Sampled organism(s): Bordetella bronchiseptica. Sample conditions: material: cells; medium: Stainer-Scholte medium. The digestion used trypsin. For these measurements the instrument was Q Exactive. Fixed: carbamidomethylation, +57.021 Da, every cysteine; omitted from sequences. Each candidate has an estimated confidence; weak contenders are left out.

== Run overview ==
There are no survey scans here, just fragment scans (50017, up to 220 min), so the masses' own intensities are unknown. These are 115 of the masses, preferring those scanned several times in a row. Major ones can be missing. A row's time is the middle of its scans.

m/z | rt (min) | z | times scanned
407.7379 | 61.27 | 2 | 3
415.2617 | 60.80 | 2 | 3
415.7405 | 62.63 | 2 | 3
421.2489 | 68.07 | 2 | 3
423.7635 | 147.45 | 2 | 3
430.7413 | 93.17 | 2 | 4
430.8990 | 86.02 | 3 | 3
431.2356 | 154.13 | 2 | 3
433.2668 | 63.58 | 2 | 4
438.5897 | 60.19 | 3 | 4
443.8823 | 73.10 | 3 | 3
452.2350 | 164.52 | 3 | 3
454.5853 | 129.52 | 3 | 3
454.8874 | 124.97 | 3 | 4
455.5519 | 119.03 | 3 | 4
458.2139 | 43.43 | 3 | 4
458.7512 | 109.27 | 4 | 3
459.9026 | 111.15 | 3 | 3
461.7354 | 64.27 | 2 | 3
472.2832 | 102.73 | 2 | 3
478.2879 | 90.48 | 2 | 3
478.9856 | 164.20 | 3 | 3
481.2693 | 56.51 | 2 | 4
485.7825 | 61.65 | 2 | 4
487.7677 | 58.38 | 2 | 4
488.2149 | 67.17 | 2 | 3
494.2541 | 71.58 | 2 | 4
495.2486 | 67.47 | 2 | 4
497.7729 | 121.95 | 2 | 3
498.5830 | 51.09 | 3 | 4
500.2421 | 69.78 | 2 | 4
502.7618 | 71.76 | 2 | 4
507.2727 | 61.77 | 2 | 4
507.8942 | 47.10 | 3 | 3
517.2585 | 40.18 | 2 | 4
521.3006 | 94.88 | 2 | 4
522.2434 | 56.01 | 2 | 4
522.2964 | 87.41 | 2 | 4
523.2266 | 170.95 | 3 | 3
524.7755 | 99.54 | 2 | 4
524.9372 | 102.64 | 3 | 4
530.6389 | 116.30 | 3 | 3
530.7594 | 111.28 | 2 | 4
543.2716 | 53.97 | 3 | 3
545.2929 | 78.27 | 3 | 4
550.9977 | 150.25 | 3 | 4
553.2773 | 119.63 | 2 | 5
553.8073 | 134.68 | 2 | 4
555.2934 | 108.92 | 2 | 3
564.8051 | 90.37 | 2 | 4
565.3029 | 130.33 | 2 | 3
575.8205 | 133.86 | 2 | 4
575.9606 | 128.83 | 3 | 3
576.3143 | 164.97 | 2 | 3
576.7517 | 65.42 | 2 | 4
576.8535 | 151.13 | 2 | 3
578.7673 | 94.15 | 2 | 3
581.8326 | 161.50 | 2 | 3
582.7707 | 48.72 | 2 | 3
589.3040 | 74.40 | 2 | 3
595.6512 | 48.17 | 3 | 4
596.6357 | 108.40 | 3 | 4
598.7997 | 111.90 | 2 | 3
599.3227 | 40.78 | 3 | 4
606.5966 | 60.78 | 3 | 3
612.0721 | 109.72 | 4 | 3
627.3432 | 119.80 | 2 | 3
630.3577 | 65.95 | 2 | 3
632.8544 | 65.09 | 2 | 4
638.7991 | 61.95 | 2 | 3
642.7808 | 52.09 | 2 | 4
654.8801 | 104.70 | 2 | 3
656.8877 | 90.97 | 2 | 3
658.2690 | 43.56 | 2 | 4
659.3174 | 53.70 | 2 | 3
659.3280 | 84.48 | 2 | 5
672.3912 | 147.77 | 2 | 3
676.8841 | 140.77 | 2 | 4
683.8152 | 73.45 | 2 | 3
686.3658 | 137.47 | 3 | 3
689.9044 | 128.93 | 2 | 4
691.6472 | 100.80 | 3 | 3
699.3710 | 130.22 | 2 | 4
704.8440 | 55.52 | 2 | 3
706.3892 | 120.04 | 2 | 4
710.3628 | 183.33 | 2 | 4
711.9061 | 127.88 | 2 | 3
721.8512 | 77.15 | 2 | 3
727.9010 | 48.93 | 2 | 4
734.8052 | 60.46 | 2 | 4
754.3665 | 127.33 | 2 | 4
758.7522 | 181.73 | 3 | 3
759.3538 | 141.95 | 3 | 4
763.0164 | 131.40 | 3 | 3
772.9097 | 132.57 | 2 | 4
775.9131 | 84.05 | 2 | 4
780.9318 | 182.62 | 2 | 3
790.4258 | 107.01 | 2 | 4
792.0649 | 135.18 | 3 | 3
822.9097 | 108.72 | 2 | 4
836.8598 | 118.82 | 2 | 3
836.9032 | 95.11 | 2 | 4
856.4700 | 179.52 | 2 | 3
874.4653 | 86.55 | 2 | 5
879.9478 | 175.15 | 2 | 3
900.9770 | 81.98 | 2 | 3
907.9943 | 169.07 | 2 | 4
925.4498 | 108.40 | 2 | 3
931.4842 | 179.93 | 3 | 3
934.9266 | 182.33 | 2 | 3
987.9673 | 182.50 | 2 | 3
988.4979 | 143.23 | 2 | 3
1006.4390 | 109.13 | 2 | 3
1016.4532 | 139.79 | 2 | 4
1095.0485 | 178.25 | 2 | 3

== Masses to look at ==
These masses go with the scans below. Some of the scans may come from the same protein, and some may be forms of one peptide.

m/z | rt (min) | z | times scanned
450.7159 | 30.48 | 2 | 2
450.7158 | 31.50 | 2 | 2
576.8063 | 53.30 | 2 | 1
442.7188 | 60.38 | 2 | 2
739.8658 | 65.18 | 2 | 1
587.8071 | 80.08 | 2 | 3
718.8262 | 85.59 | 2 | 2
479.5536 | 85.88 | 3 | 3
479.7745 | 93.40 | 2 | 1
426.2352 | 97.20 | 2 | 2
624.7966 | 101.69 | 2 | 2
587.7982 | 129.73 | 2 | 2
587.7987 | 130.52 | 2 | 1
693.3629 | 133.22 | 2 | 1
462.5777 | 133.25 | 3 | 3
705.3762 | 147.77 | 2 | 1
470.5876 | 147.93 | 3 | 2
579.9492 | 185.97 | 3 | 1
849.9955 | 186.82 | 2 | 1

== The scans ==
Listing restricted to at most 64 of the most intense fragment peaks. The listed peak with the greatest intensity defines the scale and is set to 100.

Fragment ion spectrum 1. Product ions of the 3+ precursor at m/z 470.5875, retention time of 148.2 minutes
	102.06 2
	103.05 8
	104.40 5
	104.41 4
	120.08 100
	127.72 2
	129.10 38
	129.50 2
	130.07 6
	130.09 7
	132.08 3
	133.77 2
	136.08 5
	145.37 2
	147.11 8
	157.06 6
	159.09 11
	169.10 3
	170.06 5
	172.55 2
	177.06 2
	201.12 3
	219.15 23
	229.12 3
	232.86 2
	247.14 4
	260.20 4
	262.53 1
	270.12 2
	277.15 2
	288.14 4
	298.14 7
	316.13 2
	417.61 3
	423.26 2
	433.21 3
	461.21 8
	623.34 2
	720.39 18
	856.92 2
Labelled peaks: 102.06 is E immonium, 120.08 is F immonium, 129.10 is y1-H2O, 130.09 is y1-NH3, 136.08 is Y immonium, 147.11 is y1, 159.09 is W immonium, 169.10 is internal-PA, 201.12 is internal-VE-CO, 219.15 is a2, 229.12 is internal-VE, 247.14 is b2, 260.20 is y2, 298.14 is internal-PAE, 423.26 is y3, 461.21 is internal-PAEY, 623.34 is y5, 720.39 is y6
Best candidate: FVEWKPAEYLK [99%]
From: Glutathione-binding protein GsiB (BB3712, A0A0H3LSG3)

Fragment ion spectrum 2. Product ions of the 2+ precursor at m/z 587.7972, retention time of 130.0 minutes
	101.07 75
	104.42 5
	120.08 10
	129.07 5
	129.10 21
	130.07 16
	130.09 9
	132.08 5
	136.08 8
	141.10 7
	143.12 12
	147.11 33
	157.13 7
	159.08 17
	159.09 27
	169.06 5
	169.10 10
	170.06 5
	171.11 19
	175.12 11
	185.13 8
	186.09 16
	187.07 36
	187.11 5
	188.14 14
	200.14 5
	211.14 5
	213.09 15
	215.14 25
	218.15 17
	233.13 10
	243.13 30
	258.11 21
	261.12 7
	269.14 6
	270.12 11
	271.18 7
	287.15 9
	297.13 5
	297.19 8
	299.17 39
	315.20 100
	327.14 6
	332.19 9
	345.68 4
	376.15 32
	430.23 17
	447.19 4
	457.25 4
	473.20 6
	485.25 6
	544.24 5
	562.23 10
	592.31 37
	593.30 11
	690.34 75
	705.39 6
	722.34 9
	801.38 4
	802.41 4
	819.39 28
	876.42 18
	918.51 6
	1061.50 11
Labelled peaks: 101.07 is Q immonium, 129.10 is y1-H2O, 130.09 is y1-NH3, 136.08 is Y immonium, 141.10 is internal-PA-CO, 143.12 is a2, 147.11 is y1, 159.09 is W immonium, 169.10 is internal-PA, 171.11 is b2, 186.09 is internal-GQ, 200.14 is y2-H2O, 213.09 is internal-DP, 218.15 is y2, 233.13 is internal-PY-CO, 261.12 is internal-PY, 271.18 is a3, 297.19 is y3-H2O, 299.17 is b3, 315.20 is y3, 345.68 is y6^2, 376.15 is internal-PYD, 430.23 is y4, 447.19 is internal-YDPA, 457.25 is a4, 473.20 is internal-PYDP, 485.25 is b4, 544.24 is internal-PYDPA, 562.23 is internal-WPYD, 690.34 is y6, 876.42 is y7, 1061.50 is y9
Best candidate: IGQWPYDPAK [99%]
From: Glutathione-binding protein GsiB (BB3712, A0A0H3LSG3)

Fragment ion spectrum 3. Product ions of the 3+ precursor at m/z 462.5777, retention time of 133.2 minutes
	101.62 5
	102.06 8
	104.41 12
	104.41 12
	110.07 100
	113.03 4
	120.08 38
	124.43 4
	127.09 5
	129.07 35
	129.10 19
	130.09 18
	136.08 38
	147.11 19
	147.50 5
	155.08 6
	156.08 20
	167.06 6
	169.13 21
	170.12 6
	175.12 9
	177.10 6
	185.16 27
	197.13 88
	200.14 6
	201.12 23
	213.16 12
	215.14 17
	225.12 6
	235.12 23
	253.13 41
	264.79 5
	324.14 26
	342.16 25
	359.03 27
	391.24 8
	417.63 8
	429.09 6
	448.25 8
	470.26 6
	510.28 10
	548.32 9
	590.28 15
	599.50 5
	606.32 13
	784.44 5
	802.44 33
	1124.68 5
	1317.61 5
Labelled peaks: 102.06 is a1, 110.07 is H immonium, 120.08 is F immonium, 129.10 is y1-H2O, 130.09 is y1-NH3, 147.11 is y1, 215.14 is a2, 225.12 is b2-H2O, 342.16 is internal-GFH, 391.24 is y3, 448.25 is y4, 470.26 is y9^2, 606.32 is y6, 784.44 is y8-H2O, 802.44 is y8
Best candidate: EIGFHPVGTGPFK [99%]
From: Glutathione-binding protein GsiB (BB3712, A0A0H3LSG3)

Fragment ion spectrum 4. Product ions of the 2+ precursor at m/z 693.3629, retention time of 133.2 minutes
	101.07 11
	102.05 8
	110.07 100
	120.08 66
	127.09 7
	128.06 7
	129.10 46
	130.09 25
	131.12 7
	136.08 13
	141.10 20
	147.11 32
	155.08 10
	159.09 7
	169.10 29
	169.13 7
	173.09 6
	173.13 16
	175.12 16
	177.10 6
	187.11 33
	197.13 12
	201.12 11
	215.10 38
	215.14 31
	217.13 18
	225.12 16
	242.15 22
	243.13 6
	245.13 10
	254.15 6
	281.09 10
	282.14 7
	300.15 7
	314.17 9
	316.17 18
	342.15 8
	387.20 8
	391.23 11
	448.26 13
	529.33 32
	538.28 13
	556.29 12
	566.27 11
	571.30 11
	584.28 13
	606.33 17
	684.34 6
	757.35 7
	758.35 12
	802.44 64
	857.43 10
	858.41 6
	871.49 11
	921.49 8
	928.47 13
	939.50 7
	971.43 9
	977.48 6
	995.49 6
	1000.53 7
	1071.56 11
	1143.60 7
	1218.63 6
Same neutral mass as scan 3, at another charge and at about the same time. Shared peaks include scan 3's y1, y3, y4, y6 and y8.
Labelled peaks: 102.05 is a1, 110.07 is H immonium, 120.08 is F immonium, 127.09 is internal-GP-CO, 129.10 is y1-H2O, 130.09 is y1-NH3, 147.11 is y1, 155.08 is internal-GP, 169.13 is internal-PV-CO, 197.13 is internal-PV, 215.14 is a2, 217.13 is internal-PF-CO, 225.12 is b2-H2O, 243.13 is b2, 245.13 is internal-PF, 254.15 is internal-PVG, 282.14 is b3-H2O, 300.15 is b3, 342.15 is internal-GFH, 391.23 is y3, 448.26 is y4, 556.29 is a5, 566.27 is b5-H2O, 584.28 is b5, 606.33 is y6, 802.44 is y8, 921.49 is y9-H2O, 939.50 is y9, 977.48 is b10-H2O, 995.49 is b10, 1143.60 is y11
Best candidate: EIGFHPVGTGPFK [99%]
From: Glutathione-binding protein GsiB (BB3712, A0A0H3LSG3)

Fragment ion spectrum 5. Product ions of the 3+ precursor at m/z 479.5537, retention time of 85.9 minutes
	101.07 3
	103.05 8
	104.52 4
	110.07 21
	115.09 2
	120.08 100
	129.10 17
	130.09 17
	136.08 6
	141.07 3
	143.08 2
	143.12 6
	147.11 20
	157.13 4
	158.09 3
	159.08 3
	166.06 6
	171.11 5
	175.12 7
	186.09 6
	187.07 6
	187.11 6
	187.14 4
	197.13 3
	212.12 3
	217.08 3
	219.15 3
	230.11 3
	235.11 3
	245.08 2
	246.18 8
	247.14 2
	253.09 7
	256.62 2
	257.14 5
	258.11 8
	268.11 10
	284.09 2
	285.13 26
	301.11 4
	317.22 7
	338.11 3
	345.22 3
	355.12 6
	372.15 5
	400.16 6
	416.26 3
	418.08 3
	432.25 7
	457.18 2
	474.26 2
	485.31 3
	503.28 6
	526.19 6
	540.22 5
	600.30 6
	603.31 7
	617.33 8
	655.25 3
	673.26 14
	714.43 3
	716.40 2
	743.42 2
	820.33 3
Labelled peaks: 110.07 is H immonium, 120.08 is F immonium, 129.10 is y1-H2O, 130.09 is y1-NH3, 141.07 is internal-GT-H2O, 143.12 is internal-AV-CO, 147.11 is y1, 158.09 is internal-NA-CO, 159.08 is internal-GT, 171.11 is internal-AV, 186.09 is internal-NA, 187.07 is internal-AD, 217.08 is internal-TD, 246.18 is y2, 253.09 is internal-HD, 257.14 is a2, 258.11 is internal-ADA, 285.13 is b2, 301.11 is internal-NAD, 317.22 is y3, 372.15 is internal-NADA, 400.16 is b3, 432.25 is y4, 457.18 is b4, 503.28 is y5, 540.22 is b5-H2O, 600.30 is y6-NH3, 617.33 is y6, 655.25 is b6-H2O, 673.26 is b6, 820.33 is b7
Best candidate: FHDGTDFNADAVK [99%]
From: Glutathione-binding protein GsiB (BB3712, A0A0H3LSG3)

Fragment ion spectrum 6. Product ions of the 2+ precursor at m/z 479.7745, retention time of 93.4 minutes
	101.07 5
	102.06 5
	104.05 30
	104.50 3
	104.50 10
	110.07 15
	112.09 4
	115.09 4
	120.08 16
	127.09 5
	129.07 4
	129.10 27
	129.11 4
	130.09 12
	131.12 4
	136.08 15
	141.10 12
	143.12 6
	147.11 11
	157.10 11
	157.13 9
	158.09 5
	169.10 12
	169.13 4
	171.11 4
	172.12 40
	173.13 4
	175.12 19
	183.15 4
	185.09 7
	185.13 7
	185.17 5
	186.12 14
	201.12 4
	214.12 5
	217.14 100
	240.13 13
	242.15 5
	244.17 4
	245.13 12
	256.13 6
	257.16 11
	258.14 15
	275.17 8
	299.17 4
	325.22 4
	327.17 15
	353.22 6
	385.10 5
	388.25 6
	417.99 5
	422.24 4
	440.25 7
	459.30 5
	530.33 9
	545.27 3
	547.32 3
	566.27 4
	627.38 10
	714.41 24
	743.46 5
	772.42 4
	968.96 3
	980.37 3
Labelled peaks: 101.07 is Q immonium, 104.05 is M immonium, 129.10 is y1-H2O, 130.09 is y1-NH3, 147.11 is y1, 217.14 is a2, 240.13 is internal-PAA, 245.13 is b2, 256.13 is internal-SPA, 257.16 is y2-H2O, 258.14 is y2-NH3, 275.17 is y2, 327.17 is internal-SPAA, 353.22 is internal-PAAL, 388.25 is y3, 530.33 is y5, 627.38 is y6, 714.41 is y7
Best candidate: MISPAALQK [99%]
From: Glutathione-binding protein GsiB (BB3712, A0A0H3LSG3)

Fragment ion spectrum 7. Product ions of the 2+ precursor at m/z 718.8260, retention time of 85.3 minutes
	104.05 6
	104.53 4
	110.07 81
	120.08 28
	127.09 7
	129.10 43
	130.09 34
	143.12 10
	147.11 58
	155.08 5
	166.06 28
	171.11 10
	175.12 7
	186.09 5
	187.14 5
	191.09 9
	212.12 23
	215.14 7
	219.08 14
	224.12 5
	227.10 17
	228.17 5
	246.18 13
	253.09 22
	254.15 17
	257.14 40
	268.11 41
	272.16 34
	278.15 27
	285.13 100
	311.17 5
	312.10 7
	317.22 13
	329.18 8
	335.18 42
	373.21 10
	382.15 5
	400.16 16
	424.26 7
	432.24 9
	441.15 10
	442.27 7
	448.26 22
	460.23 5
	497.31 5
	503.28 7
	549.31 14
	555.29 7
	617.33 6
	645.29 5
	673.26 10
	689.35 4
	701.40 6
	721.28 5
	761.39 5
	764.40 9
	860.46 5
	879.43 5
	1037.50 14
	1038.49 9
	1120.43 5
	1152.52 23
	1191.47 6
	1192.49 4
Same neutral mass as scan 5, at another charge. Recurring here: scan 5's b3, b6, y1, y2, y3, y4, y5 and y6.
Labelled peaks: 110.07 is H immonium, 120.08 is F immonium, 129.10 is y1-H2O, 130.09 is y1-NH3, 143.12 is internal-AV-CO, 147.11 is y1, 171.11 is internal-AV, 186.09 is internal-NA, 228.17 is y2-H2O, 246.18 is y2, 253.09 is internal-HD, 257.14 is a2, 285.13 is b2, 317.22 is y3, 382.15 is b3-H2O, 400.16 is b3, 432.24 is y4, 503.28 is y5, 617.33 is y6, 645.29 is y12^2, 673.26 is b6, 764.40 is y7, 879.43 is y8, 1037.50 is y10, 1120.43 is b10, 1152.52 is y11, 1191.47 is b11
Best candidate: FHDGTDFNADAVK [99%]
From: Glutathione-binding protein GsiB (BB3712, A0A0H3LSG3)

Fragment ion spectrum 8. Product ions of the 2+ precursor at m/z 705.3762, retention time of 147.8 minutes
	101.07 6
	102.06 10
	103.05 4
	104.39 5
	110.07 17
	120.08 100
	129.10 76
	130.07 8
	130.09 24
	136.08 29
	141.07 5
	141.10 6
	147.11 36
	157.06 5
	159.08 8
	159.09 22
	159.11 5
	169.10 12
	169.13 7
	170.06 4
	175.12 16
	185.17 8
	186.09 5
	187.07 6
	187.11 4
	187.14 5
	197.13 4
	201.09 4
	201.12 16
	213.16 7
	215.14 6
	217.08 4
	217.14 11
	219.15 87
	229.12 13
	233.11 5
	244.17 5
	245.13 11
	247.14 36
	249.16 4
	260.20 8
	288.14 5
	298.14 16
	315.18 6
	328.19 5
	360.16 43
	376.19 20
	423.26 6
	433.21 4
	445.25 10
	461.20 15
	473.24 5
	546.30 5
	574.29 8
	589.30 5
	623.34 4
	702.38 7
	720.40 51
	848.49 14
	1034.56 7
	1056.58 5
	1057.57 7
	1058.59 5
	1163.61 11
Same neutral mass as scan 1, at another charge and at about the same time. The peaks in common include scan 1's b2, y1, y2, y3, y5 and y6.
Labelled peaks: 102.06 is E immonium, 120.08 is F immonium, 129.10 is y1-H2O, 130.09 is y1-NH3, 136.08 is Y immonium, 141.10 is internal-PA-CO, 147.11 is y1, 159.09 is W immonium, 169.10 is internal-PA, 201.09 is internal-AE, 201.12 is internal-VE-CO, 219.15 is a2, 229.12 is internal-VE, 247.14 is b2, 260.20 is y2, 298.14 is internal-PAE, 315.18 is internal-WK, 376.19 is b3, 423.26 is y3, 461.20 is internal-PAEY, 574.29 is internal-PAEYL, 623.34 is y5, 702.38 is y6-H2O, 720.40 is y6, 848.49 is y7, 1034.56 is y8, 1163.61 is y9
Best candidate: FVEWKPAEYLK [99%]
From: Glutathione-binding protein GsiB (BB3712, A0A0H3LSG3)

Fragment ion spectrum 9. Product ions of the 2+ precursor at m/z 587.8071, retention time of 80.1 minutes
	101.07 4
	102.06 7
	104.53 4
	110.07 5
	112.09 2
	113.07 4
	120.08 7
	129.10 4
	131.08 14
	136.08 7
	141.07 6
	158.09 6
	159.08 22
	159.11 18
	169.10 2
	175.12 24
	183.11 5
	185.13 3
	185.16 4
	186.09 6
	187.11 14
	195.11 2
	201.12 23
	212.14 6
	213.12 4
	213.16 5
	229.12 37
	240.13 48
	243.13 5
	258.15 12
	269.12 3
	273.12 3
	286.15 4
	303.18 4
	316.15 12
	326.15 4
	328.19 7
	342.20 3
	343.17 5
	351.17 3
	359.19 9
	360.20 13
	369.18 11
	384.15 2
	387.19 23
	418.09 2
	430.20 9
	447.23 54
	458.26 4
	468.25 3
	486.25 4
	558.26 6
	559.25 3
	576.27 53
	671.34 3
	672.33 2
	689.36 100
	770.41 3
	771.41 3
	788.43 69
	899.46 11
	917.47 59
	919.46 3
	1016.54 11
Labelled peaks: 101.07 is Q immonium, 102.06 is E immonium, 112.09 is R-NH3 immonium, 131.08 is a2, 141.07 is b2-H2O, 158.09 is y1-NH3, 159.08 is b2, 159.11 is internal-SV-CO, 169.10 is internal-SV-H2O, 175.12 is y1, 185.16 is internal-VL-CO, 186.09 is internal-GQ, 187.11 is internal-SV, 201.12 is internal-VE-CO, 213.16 is internal-VL, 229.12 is internal-VE, 240.13 is b3-H2O, 243.13 is internal-LE, 258.15 is b3, 273.12 is internal-SGQ, 286.15 is y2-NH3, 303.18 is y2, 316.15 is internal-SVE, 328.19 is internal-VEV, 342.20 is internal-EVL, 343.17 is y3-NH3, 359.19 is a4, 360.20 is y3, 369.18 is b4-H2O, 387.19 is b4, 430.20 is y4-NH3, 447.23 is y4, 458.26 is a5, 468.25 is b5-H2O, 486.25 is b5, 558.26 is y5-H2O, 559.25 is y5-NH3, 576.27 is y5, 671.34 is y6-H2O, 672.33 is y6-NH3, 689.36 is y6, 771.41 is y7-NH3, 788.43 is y7, 899.46 is y8-H2O, 917.47 is y8, 1016.54 is y9
Best candidate: ASVEVLESGQR [99%]
From: Glutathione-binding protein GsiB (BB3712, A0A0H3LSG3)

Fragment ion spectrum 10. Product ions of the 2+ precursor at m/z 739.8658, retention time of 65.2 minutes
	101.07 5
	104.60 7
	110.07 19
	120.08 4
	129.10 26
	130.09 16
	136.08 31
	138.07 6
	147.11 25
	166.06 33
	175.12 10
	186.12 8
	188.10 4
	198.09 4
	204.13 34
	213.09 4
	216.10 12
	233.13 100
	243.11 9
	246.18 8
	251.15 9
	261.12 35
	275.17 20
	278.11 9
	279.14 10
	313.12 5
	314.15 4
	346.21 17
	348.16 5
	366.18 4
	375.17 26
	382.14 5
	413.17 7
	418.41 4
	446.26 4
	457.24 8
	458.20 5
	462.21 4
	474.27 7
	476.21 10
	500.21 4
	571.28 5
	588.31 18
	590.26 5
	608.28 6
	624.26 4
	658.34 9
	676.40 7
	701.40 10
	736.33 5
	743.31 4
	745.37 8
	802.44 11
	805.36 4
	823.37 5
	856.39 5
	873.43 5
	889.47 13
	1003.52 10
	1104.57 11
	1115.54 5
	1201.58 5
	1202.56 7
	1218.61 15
Labelled peaks: 101.07 is Q immonium, 129.10 is y1-H2O, 130.09 is y1-NH3, 136.08 is Y immonium, 147.11 is y1, 186.12 is y2-H2O, 188.10 is internal-NT-CO, 198.09 is internal-NT-H2O, 204.13 is y2, 216.10 is internal-NT, 233.13 is a2, 243.11 is internal-NQ, 261.12 is b2, 275.17 is y3, 278.11 is internal-YN, 314.15 is internal-NQA, 346.21 is y4, 375.17 is b3, 457.24 is y5-NH3, 458.20 is b4-H2O, 474.27 is y5, 476.21 is b4, 571.28 is y6-NH3, 588.31 is y6, 590.26 is b5, 701.40 is y7, 802.44 is y8, 889.47 is y9, 1003.52 is y10, 1104.57 is y11, 1201.58 is y12-NH3, 1218.61 is y12
Best candidate: PYNTNSTLNQAAGK [99%]
From: Glutathione-binding protein GsiB (BB3712, A0A0H3LSG3)

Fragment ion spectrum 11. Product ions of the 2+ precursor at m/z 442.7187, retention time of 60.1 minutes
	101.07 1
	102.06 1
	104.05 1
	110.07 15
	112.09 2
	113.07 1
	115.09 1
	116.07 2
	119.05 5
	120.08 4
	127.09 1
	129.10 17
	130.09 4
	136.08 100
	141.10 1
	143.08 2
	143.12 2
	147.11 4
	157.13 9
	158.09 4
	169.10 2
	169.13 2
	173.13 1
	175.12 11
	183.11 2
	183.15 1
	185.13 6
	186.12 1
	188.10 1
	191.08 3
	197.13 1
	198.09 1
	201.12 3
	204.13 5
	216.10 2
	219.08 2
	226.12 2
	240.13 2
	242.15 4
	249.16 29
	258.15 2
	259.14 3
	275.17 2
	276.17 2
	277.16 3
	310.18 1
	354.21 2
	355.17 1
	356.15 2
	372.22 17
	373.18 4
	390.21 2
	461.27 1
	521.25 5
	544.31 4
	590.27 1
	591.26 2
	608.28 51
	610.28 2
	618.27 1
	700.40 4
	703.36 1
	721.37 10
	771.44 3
Labelled peaks: 104.05 is M immonium, 112.09 is R-NH3 immonium, 136.08 is Y immonium, 158.09 is y1-NH3, 173.13 is internal-LS-CO, 175.12 is y1, 183.11 is internal-LS-H2O, 188.10 is internal-NT-CO, 191.08 is internal-SM-CO, 198.09 is internal-NT-H2O, 201.12 is internal-LS, 216.10 is internal-NT, 219.08 is internal-SM, 249.16 is a2, 276.17 is y2, 277.16 is b2, 373.18 is y3-NH3, 390.21 is y3, 521.25 is y4, 590.27 is y5-H2O, 591.26 is b5-H2O, 608.28 is y5, 703.36 is y6-H2O, 721.37 is y6
Best candidate: YLSMNTR [99%]
From: Glutathione-binding protein GsiB (BB3712, A0A0H3LSG3)

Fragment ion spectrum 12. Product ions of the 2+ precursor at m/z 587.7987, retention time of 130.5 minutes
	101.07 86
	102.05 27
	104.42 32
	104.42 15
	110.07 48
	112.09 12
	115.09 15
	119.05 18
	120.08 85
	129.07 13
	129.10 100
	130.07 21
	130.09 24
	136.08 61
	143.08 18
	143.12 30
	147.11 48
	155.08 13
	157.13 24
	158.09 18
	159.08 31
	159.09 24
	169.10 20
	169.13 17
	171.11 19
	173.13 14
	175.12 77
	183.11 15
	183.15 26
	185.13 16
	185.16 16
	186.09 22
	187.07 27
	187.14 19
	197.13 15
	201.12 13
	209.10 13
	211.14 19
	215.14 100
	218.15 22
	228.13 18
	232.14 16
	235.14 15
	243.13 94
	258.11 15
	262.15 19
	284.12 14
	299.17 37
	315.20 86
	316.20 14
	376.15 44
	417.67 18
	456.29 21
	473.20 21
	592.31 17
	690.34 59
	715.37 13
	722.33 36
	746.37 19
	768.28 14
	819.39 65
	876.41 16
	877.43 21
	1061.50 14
Same precursor as scan 2. The peaks in common include scan 2's b2, b3, y1, y2, y3, y6 and y9.
Labelled peaks: 101.07 is Q immonium, 129.10 is y1-H2O, 130.09 is y1-NH3, 136.08 is Y immonium, 143.12 is a2, 147.11 is y1, 159.09 is W immonium, 171.11 is b2, 201.12 is y2-NH3, 218.15 is y2, 284.12 is internal-DPA, 299.17 is b3, 315.20 is y3, 376.15 is internal-PYD, 473.20 is internal-PYDP, 690.34 is y6, 1061.50 is y9
Best candidate: IGQWPYDPAK [99%]
From: Glutathione-binding protein GsiB (BB3712, A0A0H3LSG3)

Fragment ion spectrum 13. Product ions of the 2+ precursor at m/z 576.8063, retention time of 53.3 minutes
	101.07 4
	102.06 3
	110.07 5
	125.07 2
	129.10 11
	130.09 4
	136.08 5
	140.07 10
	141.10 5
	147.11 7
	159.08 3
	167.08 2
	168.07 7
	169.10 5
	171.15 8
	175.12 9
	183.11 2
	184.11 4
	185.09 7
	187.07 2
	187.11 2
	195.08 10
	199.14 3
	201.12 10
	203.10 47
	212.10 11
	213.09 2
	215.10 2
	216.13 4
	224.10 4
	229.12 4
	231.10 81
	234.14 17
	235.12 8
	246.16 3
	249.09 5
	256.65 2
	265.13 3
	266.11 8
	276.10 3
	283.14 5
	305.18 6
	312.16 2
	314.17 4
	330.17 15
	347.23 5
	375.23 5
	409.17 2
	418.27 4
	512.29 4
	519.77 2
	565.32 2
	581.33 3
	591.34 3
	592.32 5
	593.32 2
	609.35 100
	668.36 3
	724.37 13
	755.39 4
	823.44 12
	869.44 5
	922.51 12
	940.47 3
Labelled peaks: 102.06 is E immonium, 110.07 is H immonium, 171.15 is internal-VV-CO, 175.12 is y1, 183.11 is internal-TV-H2O, 187.11 is internal-VD-CO, 199.14 is internal-VV, 201.12 is internal-TV, 203.10 is a2, 213.09 is b2-H2O, 215.10 is internal-VD, 229.12 is internal-EV, 231.10 is b2, 235.12 is internal-PH, 305.18 is y5^2, 312.16 is b3-H2O, 314.17 is internal-VVD, 330.17 is b3, 375.23 is y3, 512.29 is y4, 591.34 is y5-H2O, 592.32 is y5-NH3, 609.35 is y5, 724.37 is y6, 823.44 is y7, 922.51 is y8
Best candidate: TEVVDPHTVR [99%]
From: Glutathione-binding protein GsiB (BB3712, A0A0H3LSG3)
Looks chimeric with: NPANSSYAISK [z=2] - 147.11 is y1, 212.10 is b2, 234.14 is y2, 283.14 is b3, 347.23 is y3, 418.27 is y4, 581.33 is y5, 668.36 is y6, 755.39 is y7, 869.44 is y8, 940.47 is y9

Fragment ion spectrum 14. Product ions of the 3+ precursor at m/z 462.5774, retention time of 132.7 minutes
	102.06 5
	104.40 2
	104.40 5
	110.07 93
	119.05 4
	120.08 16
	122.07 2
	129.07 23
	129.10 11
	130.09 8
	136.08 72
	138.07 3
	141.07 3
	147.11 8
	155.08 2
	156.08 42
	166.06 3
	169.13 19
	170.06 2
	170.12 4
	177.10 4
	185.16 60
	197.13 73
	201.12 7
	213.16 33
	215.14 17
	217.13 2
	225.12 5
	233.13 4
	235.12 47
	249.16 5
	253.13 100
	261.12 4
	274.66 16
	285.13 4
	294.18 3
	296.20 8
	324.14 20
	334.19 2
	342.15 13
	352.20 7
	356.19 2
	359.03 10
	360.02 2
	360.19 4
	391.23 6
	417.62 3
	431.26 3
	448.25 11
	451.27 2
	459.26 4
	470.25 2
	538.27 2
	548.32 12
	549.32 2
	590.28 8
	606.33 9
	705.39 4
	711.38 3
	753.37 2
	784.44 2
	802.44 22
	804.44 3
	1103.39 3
The same neutral mass as scan 4, at another charge and at about the same time. Recurring here: that scan's y1, y3, y4, y6 and y8.
Labelled peaks: 102.06 is a1, 110.07 is H immonium, 120.08 is F immonium, 129.10 is y1-H2O, 130.09 is y1-NH3, 147.11 is y1, 215.14 is a2, 225.12 is b2-H2O, 294.18 is y2, 334.19 is internal-HPV, 342.15 is internal-GFH, 391.23 is y3, 448.25 is y4, 470.25 is y9^2, 606.33 is y6, 705.39 is y7, 784.44 is y8-H2O, 802.44 is y8
Best candidate: EIGFHPVGTGPFK [99%]
From: Glutathione-binding protein GsiB (BB3712, A0A0H3LSG3)

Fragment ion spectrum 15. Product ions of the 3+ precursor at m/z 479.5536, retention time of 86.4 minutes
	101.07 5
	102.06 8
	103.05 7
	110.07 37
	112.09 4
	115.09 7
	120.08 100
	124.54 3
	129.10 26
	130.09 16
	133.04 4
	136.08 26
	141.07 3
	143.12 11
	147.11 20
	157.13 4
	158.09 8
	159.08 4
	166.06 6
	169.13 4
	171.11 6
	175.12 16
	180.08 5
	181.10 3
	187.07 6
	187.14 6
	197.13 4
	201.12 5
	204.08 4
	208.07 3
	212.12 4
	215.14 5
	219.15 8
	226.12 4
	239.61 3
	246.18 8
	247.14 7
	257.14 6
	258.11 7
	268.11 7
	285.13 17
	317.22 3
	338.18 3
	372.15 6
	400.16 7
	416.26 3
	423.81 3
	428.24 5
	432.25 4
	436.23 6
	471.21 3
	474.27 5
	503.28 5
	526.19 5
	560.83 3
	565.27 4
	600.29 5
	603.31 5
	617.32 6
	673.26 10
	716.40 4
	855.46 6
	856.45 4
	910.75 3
The same precursor as scan 5. The peaks in common include scan 5's b3, b6, y1, y2, y3, y4, y5 and y6.
Labelled peaks: 110.07 is H immonium, 120.08 is F immonium, 129.10 is y1-H2O, 130.09 is y1-NH3, 141.07 is internal-GT-H2O, 143.12 is internal-AV-CO, 147.11 is y1, 159.08 is internal-GT, 171.11 is internal-AV, 187.07 is internal-AD, 246.18 is y2, 257.14 is a2, 258.11 is internal-ADA, 285.13 is b2, 317.22 is y3, 372.15 is internal-NADA, 400.16 is b3, 432.25 is y4, 503.28 is y5, 600.29 is y6-NH3, 617.32 is y6, 673.26 is b6
Best candidate: FHDGTDFNADAVK [99%]
From: Glutathione-binding protein GsiB (BB3712, A0A0H3LSG3)

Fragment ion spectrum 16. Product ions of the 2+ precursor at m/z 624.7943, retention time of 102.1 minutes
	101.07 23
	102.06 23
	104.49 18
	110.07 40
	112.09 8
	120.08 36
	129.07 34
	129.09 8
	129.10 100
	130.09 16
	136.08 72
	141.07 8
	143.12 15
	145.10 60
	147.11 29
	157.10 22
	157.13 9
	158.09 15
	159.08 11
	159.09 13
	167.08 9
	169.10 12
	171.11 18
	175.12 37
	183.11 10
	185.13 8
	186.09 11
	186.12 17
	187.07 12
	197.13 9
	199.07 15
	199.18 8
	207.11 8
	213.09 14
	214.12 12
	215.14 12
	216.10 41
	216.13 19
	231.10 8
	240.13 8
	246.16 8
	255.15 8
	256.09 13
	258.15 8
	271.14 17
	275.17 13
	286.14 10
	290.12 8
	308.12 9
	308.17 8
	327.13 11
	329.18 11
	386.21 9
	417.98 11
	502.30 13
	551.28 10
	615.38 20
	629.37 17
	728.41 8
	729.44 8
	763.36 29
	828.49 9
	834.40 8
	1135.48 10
Labelled peaks: none made
Best candidate: unidentified

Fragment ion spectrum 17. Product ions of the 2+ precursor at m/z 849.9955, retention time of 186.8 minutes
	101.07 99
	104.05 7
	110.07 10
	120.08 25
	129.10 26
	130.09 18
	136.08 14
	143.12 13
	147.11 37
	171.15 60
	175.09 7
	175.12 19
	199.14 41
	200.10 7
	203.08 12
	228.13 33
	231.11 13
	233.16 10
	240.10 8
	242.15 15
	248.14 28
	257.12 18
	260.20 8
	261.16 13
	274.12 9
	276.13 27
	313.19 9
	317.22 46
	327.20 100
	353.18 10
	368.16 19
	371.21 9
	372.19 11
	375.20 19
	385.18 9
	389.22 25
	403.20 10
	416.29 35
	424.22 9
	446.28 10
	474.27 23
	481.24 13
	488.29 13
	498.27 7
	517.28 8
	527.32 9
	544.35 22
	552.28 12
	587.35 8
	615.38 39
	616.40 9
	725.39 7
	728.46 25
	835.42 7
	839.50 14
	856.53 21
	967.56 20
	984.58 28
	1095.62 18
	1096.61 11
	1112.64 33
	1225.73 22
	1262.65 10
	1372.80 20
Labelled peaks: 101.07 is Q immonium, 120.08 is F immonium, 129.10 is y1-H2O, 130.09 is y1-NH3, 147.11 is y1, 171.15 is a2, 199.14 is b2, 200.10 is internal-AQ, 228.13 is internal-VQ, 233.16 is internal-FL-CO, 242.15 is internal-LQ, 248.14 is internal-QF-CO, 257.12 is internal-QQ, 260.20 is y2, 261.16 is internal-FL, 276.13 is internal-QF, 313.19 is internal-QLA, 317.22 is y3, 327.20 is b3, 375.20 is internal-VQF, 385.18 is internal-QQQ, 389.22 is internal-QFL, 416.29 is y4, 446.28 is a4, 474.27 is b4, 488.29 is internal-VQFL, 498.27 is internal-LQQQ, 517.28 is internal-QFLQ, 527.32 is y5-NH3, 544.35 is y5, 587.35 is b5, 615.38 is y6, 728.46 is y7, 839.50 is y8-NH3, 856.53 is y8, 967.56 is y9-NH3, 984.58 is y9, 1095.62 is y10-NH3, 1112.64 is y10, 1225.73 is y11, 1372.80 is y12
Best candidate: VVQFLQQQLAQVGIK [99%]
From: Glutathione-binding protein GsiB (BB3712, A0A0H3LSG3)

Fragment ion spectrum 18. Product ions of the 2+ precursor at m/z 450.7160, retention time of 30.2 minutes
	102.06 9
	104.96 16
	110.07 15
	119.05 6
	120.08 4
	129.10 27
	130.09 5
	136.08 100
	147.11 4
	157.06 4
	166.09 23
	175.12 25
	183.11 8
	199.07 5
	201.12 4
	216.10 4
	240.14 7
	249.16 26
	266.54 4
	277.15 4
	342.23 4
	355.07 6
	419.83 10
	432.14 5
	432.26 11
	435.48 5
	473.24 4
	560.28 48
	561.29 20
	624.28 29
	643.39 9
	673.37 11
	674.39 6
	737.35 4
Against scan 11, the neutral mass is about 15.99 Da heavier. Shared peaks include scan 11's b2 and y1. Moved by the same mass: that scan's y5 to 624.28, y6 to 737.35.
Labelled peaks: 136.08 is Y immonium, 175.12 is y1, 183.11 is internal-LS-H2O, 201.12 is internal-LS, 216.10 is internal-NT, 249.16 is a2, 277.15 is b2, 473.24 is y4-CH4SO, 560.28 is y5-CH4SO, 624.28 is y5, 673.37 is y6-CH4SO, 737.35 is y6
Best candidate: YLSM(+15.99)NTR [90%]
From: Glutathione-binding protein GsiB (BB3712, A0A0H3LSG3)

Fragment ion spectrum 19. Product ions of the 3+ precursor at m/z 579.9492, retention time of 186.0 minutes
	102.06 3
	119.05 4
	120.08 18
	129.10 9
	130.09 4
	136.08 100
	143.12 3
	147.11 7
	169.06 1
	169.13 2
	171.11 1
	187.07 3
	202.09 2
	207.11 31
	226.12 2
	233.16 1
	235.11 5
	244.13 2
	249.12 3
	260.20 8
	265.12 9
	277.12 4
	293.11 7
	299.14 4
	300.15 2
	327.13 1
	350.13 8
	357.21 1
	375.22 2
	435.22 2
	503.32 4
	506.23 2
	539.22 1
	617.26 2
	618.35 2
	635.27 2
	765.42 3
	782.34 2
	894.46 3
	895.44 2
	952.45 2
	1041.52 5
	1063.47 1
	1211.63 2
Labelled peaks: 102.06 is E immonium, 120.08 is F immonium, 129.10 is y1-H2O, 130.09 is y1-NH3, 136.08 is Y immonium, 143.12 is internal-GL-CO, 147.11 is y1, 169.06 is internal-EG-H2O, 171.11 is internal-GL, 187.07 is internal-EG, 207.11 is a2, 235.11 is b2, 244.13 is internal-DK, 249.12 is internal-FE-CO, 260.20 is y2, 265.12 is internal-YE-CO, 277.12 is internal-FE, 293.11 is internal-YE, 299.14 is internal-YY-CO, 300.15 is internal-EGL, 327.13 is internal-YY, 350.13 is internal-YEG, 357.21 is y3-H2O, 375.22 is y3, 503.32 is y4, 506.23 is internal-FDKD, 539.22 is internal-FEFD, 618.35 is y5, 765.42 is y6, 894.46 is y7, 1041.52 is y8, 1211.63 is y10
Best candidate: AYYEGLFEFDKDLK [99%]
From: Glutathione-binding protein GsiB (BB3712, A0A0H3LSG3)

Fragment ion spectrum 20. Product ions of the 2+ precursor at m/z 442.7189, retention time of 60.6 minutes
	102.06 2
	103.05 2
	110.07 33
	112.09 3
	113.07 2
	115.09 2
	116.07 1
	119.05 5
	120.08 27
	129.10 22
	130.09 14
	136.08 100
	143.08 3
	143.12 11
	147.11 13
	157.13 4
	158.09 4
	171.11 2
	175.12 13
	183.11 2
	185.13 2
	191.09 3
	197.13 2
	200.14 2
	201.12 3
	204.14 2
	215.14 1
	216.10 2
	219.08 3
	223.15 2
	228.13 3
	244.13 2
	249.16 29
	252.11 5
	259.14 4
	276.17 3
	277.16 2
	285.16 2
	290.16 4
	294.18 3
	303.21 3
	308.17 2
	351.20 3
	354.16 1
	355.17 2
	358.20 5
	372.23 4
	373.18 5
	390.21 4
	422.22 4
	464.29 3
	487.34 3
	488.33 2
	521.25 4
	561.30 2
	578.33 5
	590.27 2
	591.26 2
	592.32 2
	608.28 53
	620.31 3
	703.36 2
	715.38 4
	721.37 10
The same precursor as scan 11. Recurring here: that scan's b2, y1, y2, y3, y4, y5 and y6.
Labelled peaks: 112.09 is R-NH3 immonium, 136.08 is Y immonium, 158.09 is y1-NH3, 175.12 is y1, 183.11 is internal-LS-H2O, 191.09 is internal-SM-CO, 201.12 is internal-LS, 216.10 is internal-NT, 219.08 is internal-SM, 249.16 is a2, 259.14 is b2-H2O, 276.17 is y2, 277.16 is b2, 373.18 is y3-NH3, 390.21 is y3, 521.25 is y4, 590.27 is y5-H2O, 591.26 is b5-H2O, 608.28 is y5, 703.36 is y6-H2O, 721.37 is y6
Best candidate: YLSMNTR [99%]
From: Glutathione-binding protein GsiB (BB3712, A0A0H3LSG3)
Looks chimeric with: GLHNLGFK [z=2] - 147.11 is y1, 171.11 is b2, 294.18 is y2, 308.17 is b3, 351.20 is y3, 422.22 is b4, 464.29 is y4, 578.33 is y5, 592.32 is b6, 715.38 is y6

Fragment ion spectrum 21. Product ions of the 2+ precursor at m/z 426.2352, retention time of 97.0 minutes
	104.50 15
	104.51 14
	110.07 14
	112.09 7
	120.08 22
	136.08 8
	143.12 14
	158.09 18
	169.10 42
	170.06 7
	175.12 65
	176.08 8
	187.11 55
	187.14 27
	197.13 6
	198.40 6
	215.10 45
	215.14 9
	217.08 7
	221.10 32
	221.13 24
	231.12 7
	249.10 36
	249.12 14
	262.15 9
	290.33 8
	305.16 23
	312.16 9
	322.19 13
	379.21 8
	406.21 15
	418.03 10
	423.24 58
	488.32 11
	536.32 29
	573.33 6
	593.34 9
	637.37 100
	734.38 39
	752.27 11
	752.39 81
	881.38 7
Labelled peaks: 112.09 is R-NH3 immonium, 120.08 is F immonium, 158.09 is y1-NH3, 175.12 is y1, 187.11 is a2, 187.14 is internal-TL-CO, 197.13 is internal-TL-H2O, 215.10 is b2, 215.14 is internal-TL, 217.08 is internal-DT, 221.13 is internal-TF-CO, 231.12 is internal-TF-H2O, 249.12 is internal-TF, 305.16 is y2-NH3, 322.19 is y2, 406.21 is y3-NH3, 423.24 is y3, 536.32 is y4, 637.37 is y5, 734.38 is y6-H2O, 752.39 is y6
Best candidate: VDTLTFR [99%]
From: Glutathione-binding protein GsiB (BB3712, A0A0H3LSG3)

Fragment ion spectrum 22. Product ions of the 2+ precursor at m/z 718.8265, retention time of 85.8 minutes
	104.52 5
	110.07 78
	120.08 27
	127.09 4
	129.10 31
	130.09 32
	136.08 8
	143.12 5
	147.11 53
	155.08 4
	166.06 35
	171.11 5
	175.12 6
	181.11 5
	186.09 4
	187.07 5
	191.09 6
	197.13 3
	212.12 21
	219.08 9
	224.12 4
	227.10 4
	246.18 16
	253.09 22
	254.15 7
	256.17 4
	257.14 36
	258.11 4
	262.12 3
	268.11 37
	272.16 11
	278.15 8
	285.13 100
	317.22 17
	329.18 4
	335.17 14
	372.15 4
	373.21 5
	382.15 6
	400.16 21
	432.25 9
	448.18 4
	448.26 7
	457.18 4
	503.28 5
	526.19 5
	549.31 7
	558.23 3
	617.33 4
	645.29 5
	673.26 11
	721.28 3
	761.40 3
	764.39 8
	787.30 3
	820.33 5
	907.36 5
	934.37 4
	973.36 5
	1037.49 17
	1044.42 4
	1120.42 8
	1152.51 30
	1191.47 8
The same neutral mass as scan 15, at another charge. Recurring here: that scan's b3, b6, y1, y2, y3, y4, y5 and y6.
Labelled peaks: 110.07 is H immonium, 120.08 is F immonium, 129.10 is y1-H2O, 130.09 is y1-NH3, 143.12 is internal-AV-CO, 147.11 is y1, 171.11 is internal-AV, 186.09 is internal-NA, 187.07 is internal-AD, 246.18 is y2, 253.09 is internal-HD, 257.14 is a2, 258.11 is internal-ADA, 262.12 is internal-FN, 285.13 is b2, 317.22 is y3, 372.15 is internal-NADA, 382.15 is b3-H2O, 400.16 is b3, 432.25 is y4, 448.18 is internal-DFNA, 457.18 is b4, 503.28 is y5, 558.23 is b5, 617.33 is y6, 645.29 is y12^2, 673.26 is b6, 764.39 is y7, 820.33 is b7, 934.37 is b8, 1037.49 is y10, 1152.51 is y11, 1191.47 is b11
Best candidate: FHDGTDFNADAVK [99%]
From: Glutathione-binding protein GsiB (BB3712, A0A0H3LSG3)

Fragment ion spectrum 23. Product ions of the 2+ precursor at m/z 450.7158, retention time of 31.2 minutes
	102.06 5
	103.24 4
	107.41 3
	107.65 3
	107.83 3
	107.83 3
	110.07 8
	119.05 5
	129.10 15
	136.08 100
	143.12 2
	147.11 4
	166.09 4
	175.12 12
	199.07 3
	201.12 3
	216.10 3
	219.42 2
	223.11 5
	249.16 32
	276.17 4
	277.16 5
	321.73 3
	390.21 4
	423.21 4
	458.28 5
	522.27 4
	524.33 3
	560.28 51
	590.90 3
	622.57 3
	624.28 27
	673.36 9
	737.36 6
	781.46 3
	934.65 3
Same precursor as scan 18. The peaks in common include scan 18's b2, y1, y5 and y6.
Labelled peaks: 136.08 is Y immonium, 175.12 is y1, 201.12 is internal-LS, 216.10 is internal-NT, 249.16 is a2, 276.17 is y2, 277.16 is b2, 390.21 is y3, 560.28 is y5-CH4SO, 624.28 is y5, 673.36 is y6-CH4SO, 737.36 is y6
Best candidate: YLSM(+15.99)NTR [99%]
From: Glutathione-binding protein GsiB (BB3712, A0A0H3LSG3)

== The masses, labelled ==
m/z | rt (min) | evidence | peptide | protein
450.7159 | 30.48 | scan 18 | YLSM(+15.99)NTR | Glutathione-binding protein GsiB (A0A0H3LSG3)
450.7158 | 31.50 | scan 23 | YLSM(+15.99)NTR | Glutathione-binding protein GsiB (A0A0H3LSG3)
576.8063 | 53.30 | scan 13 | TEVVDPHTVR | Glutathione-binding protein GsiB (A0A0H3LSG3)
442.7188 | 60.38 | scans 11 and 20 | YLSMNTR | Glutathione-binding protein GsiB (A0A0H3LSG3)
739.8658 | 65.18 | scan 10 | PYNTNSTLNQAAGK | Glutathione-binding protein GsiB (A0A0H3LSG3)
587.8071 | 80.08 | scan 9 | ASVEVLESGQR | Glutathione-binding protein GsiB (A0A0H3LSG3)
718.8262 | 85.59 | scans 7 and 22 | FHDGTDFNADAVK | Glutathione-binding protein GsiB (A0A0H3LSG3)
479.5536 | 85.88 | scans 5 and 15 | FHDGTDFNADAVK | Glutathione-binding protein GsiB (A0A0H3LSG3)
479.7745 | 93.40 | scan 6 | MISPAALQK | Glutathione-binding protein GsiB (A0A0H3LSG3)
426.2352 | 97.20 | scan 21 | VDTLTFR | Glutathione-binding protein GsiB (A0A0H3LSG3)
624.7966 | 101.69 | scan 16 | unknown | -
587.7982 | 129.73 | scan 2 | IGQWPYDPAK | Glutathione-binding protein GsiB (A0A0H3LSG3)
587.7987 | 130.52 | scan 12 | IGQWPYDPAK | Glutathione-binding protein GsiB (A0A0H3LSG3)
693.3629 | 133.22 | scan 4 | EIGFHPVGTGPFK | Glutathione-binding protein GsiB (A0A0H3LSG3)
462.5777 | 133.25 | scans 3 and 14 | EIGFHPVGTGPFK | Glutathione-binding protein GsiB (A0A0H3LSG3)
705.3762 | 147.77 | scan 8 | FVEWKPAEYLK | Glutathione-binding protein GsiB (A0A0H3LSG3)
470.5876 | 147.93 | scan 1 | FVEWKPAEYLK | Glutathione-binding protein GsiB (A0A0H3LSG3)
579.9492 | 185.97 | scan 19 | AYYEGLFEFDKDLK | Glutathione-binding protein GsiB (A0A0H3LSG3)
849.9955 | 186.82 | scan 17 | VVQFLQQQLAQVGIK | Glutathione-binding protein GsiB (A0A0H3LSG3)

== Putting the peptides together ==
- Scans 1, 2, 3, 4, 5, 6, 7, 8, 9, 10, 11, 12, 13, 14, 15, 17, 18, 19, 20, 21, 22 and 23: 12 peptides of Glutathione-binding protein GsiB (BB3712, A0A0H3LSG3). These scans cover residues 45-72, 100-112, 137-146, 167-175, 179-202, 217-223, 273-279, 327-336 and 366-391 of its 517 residues.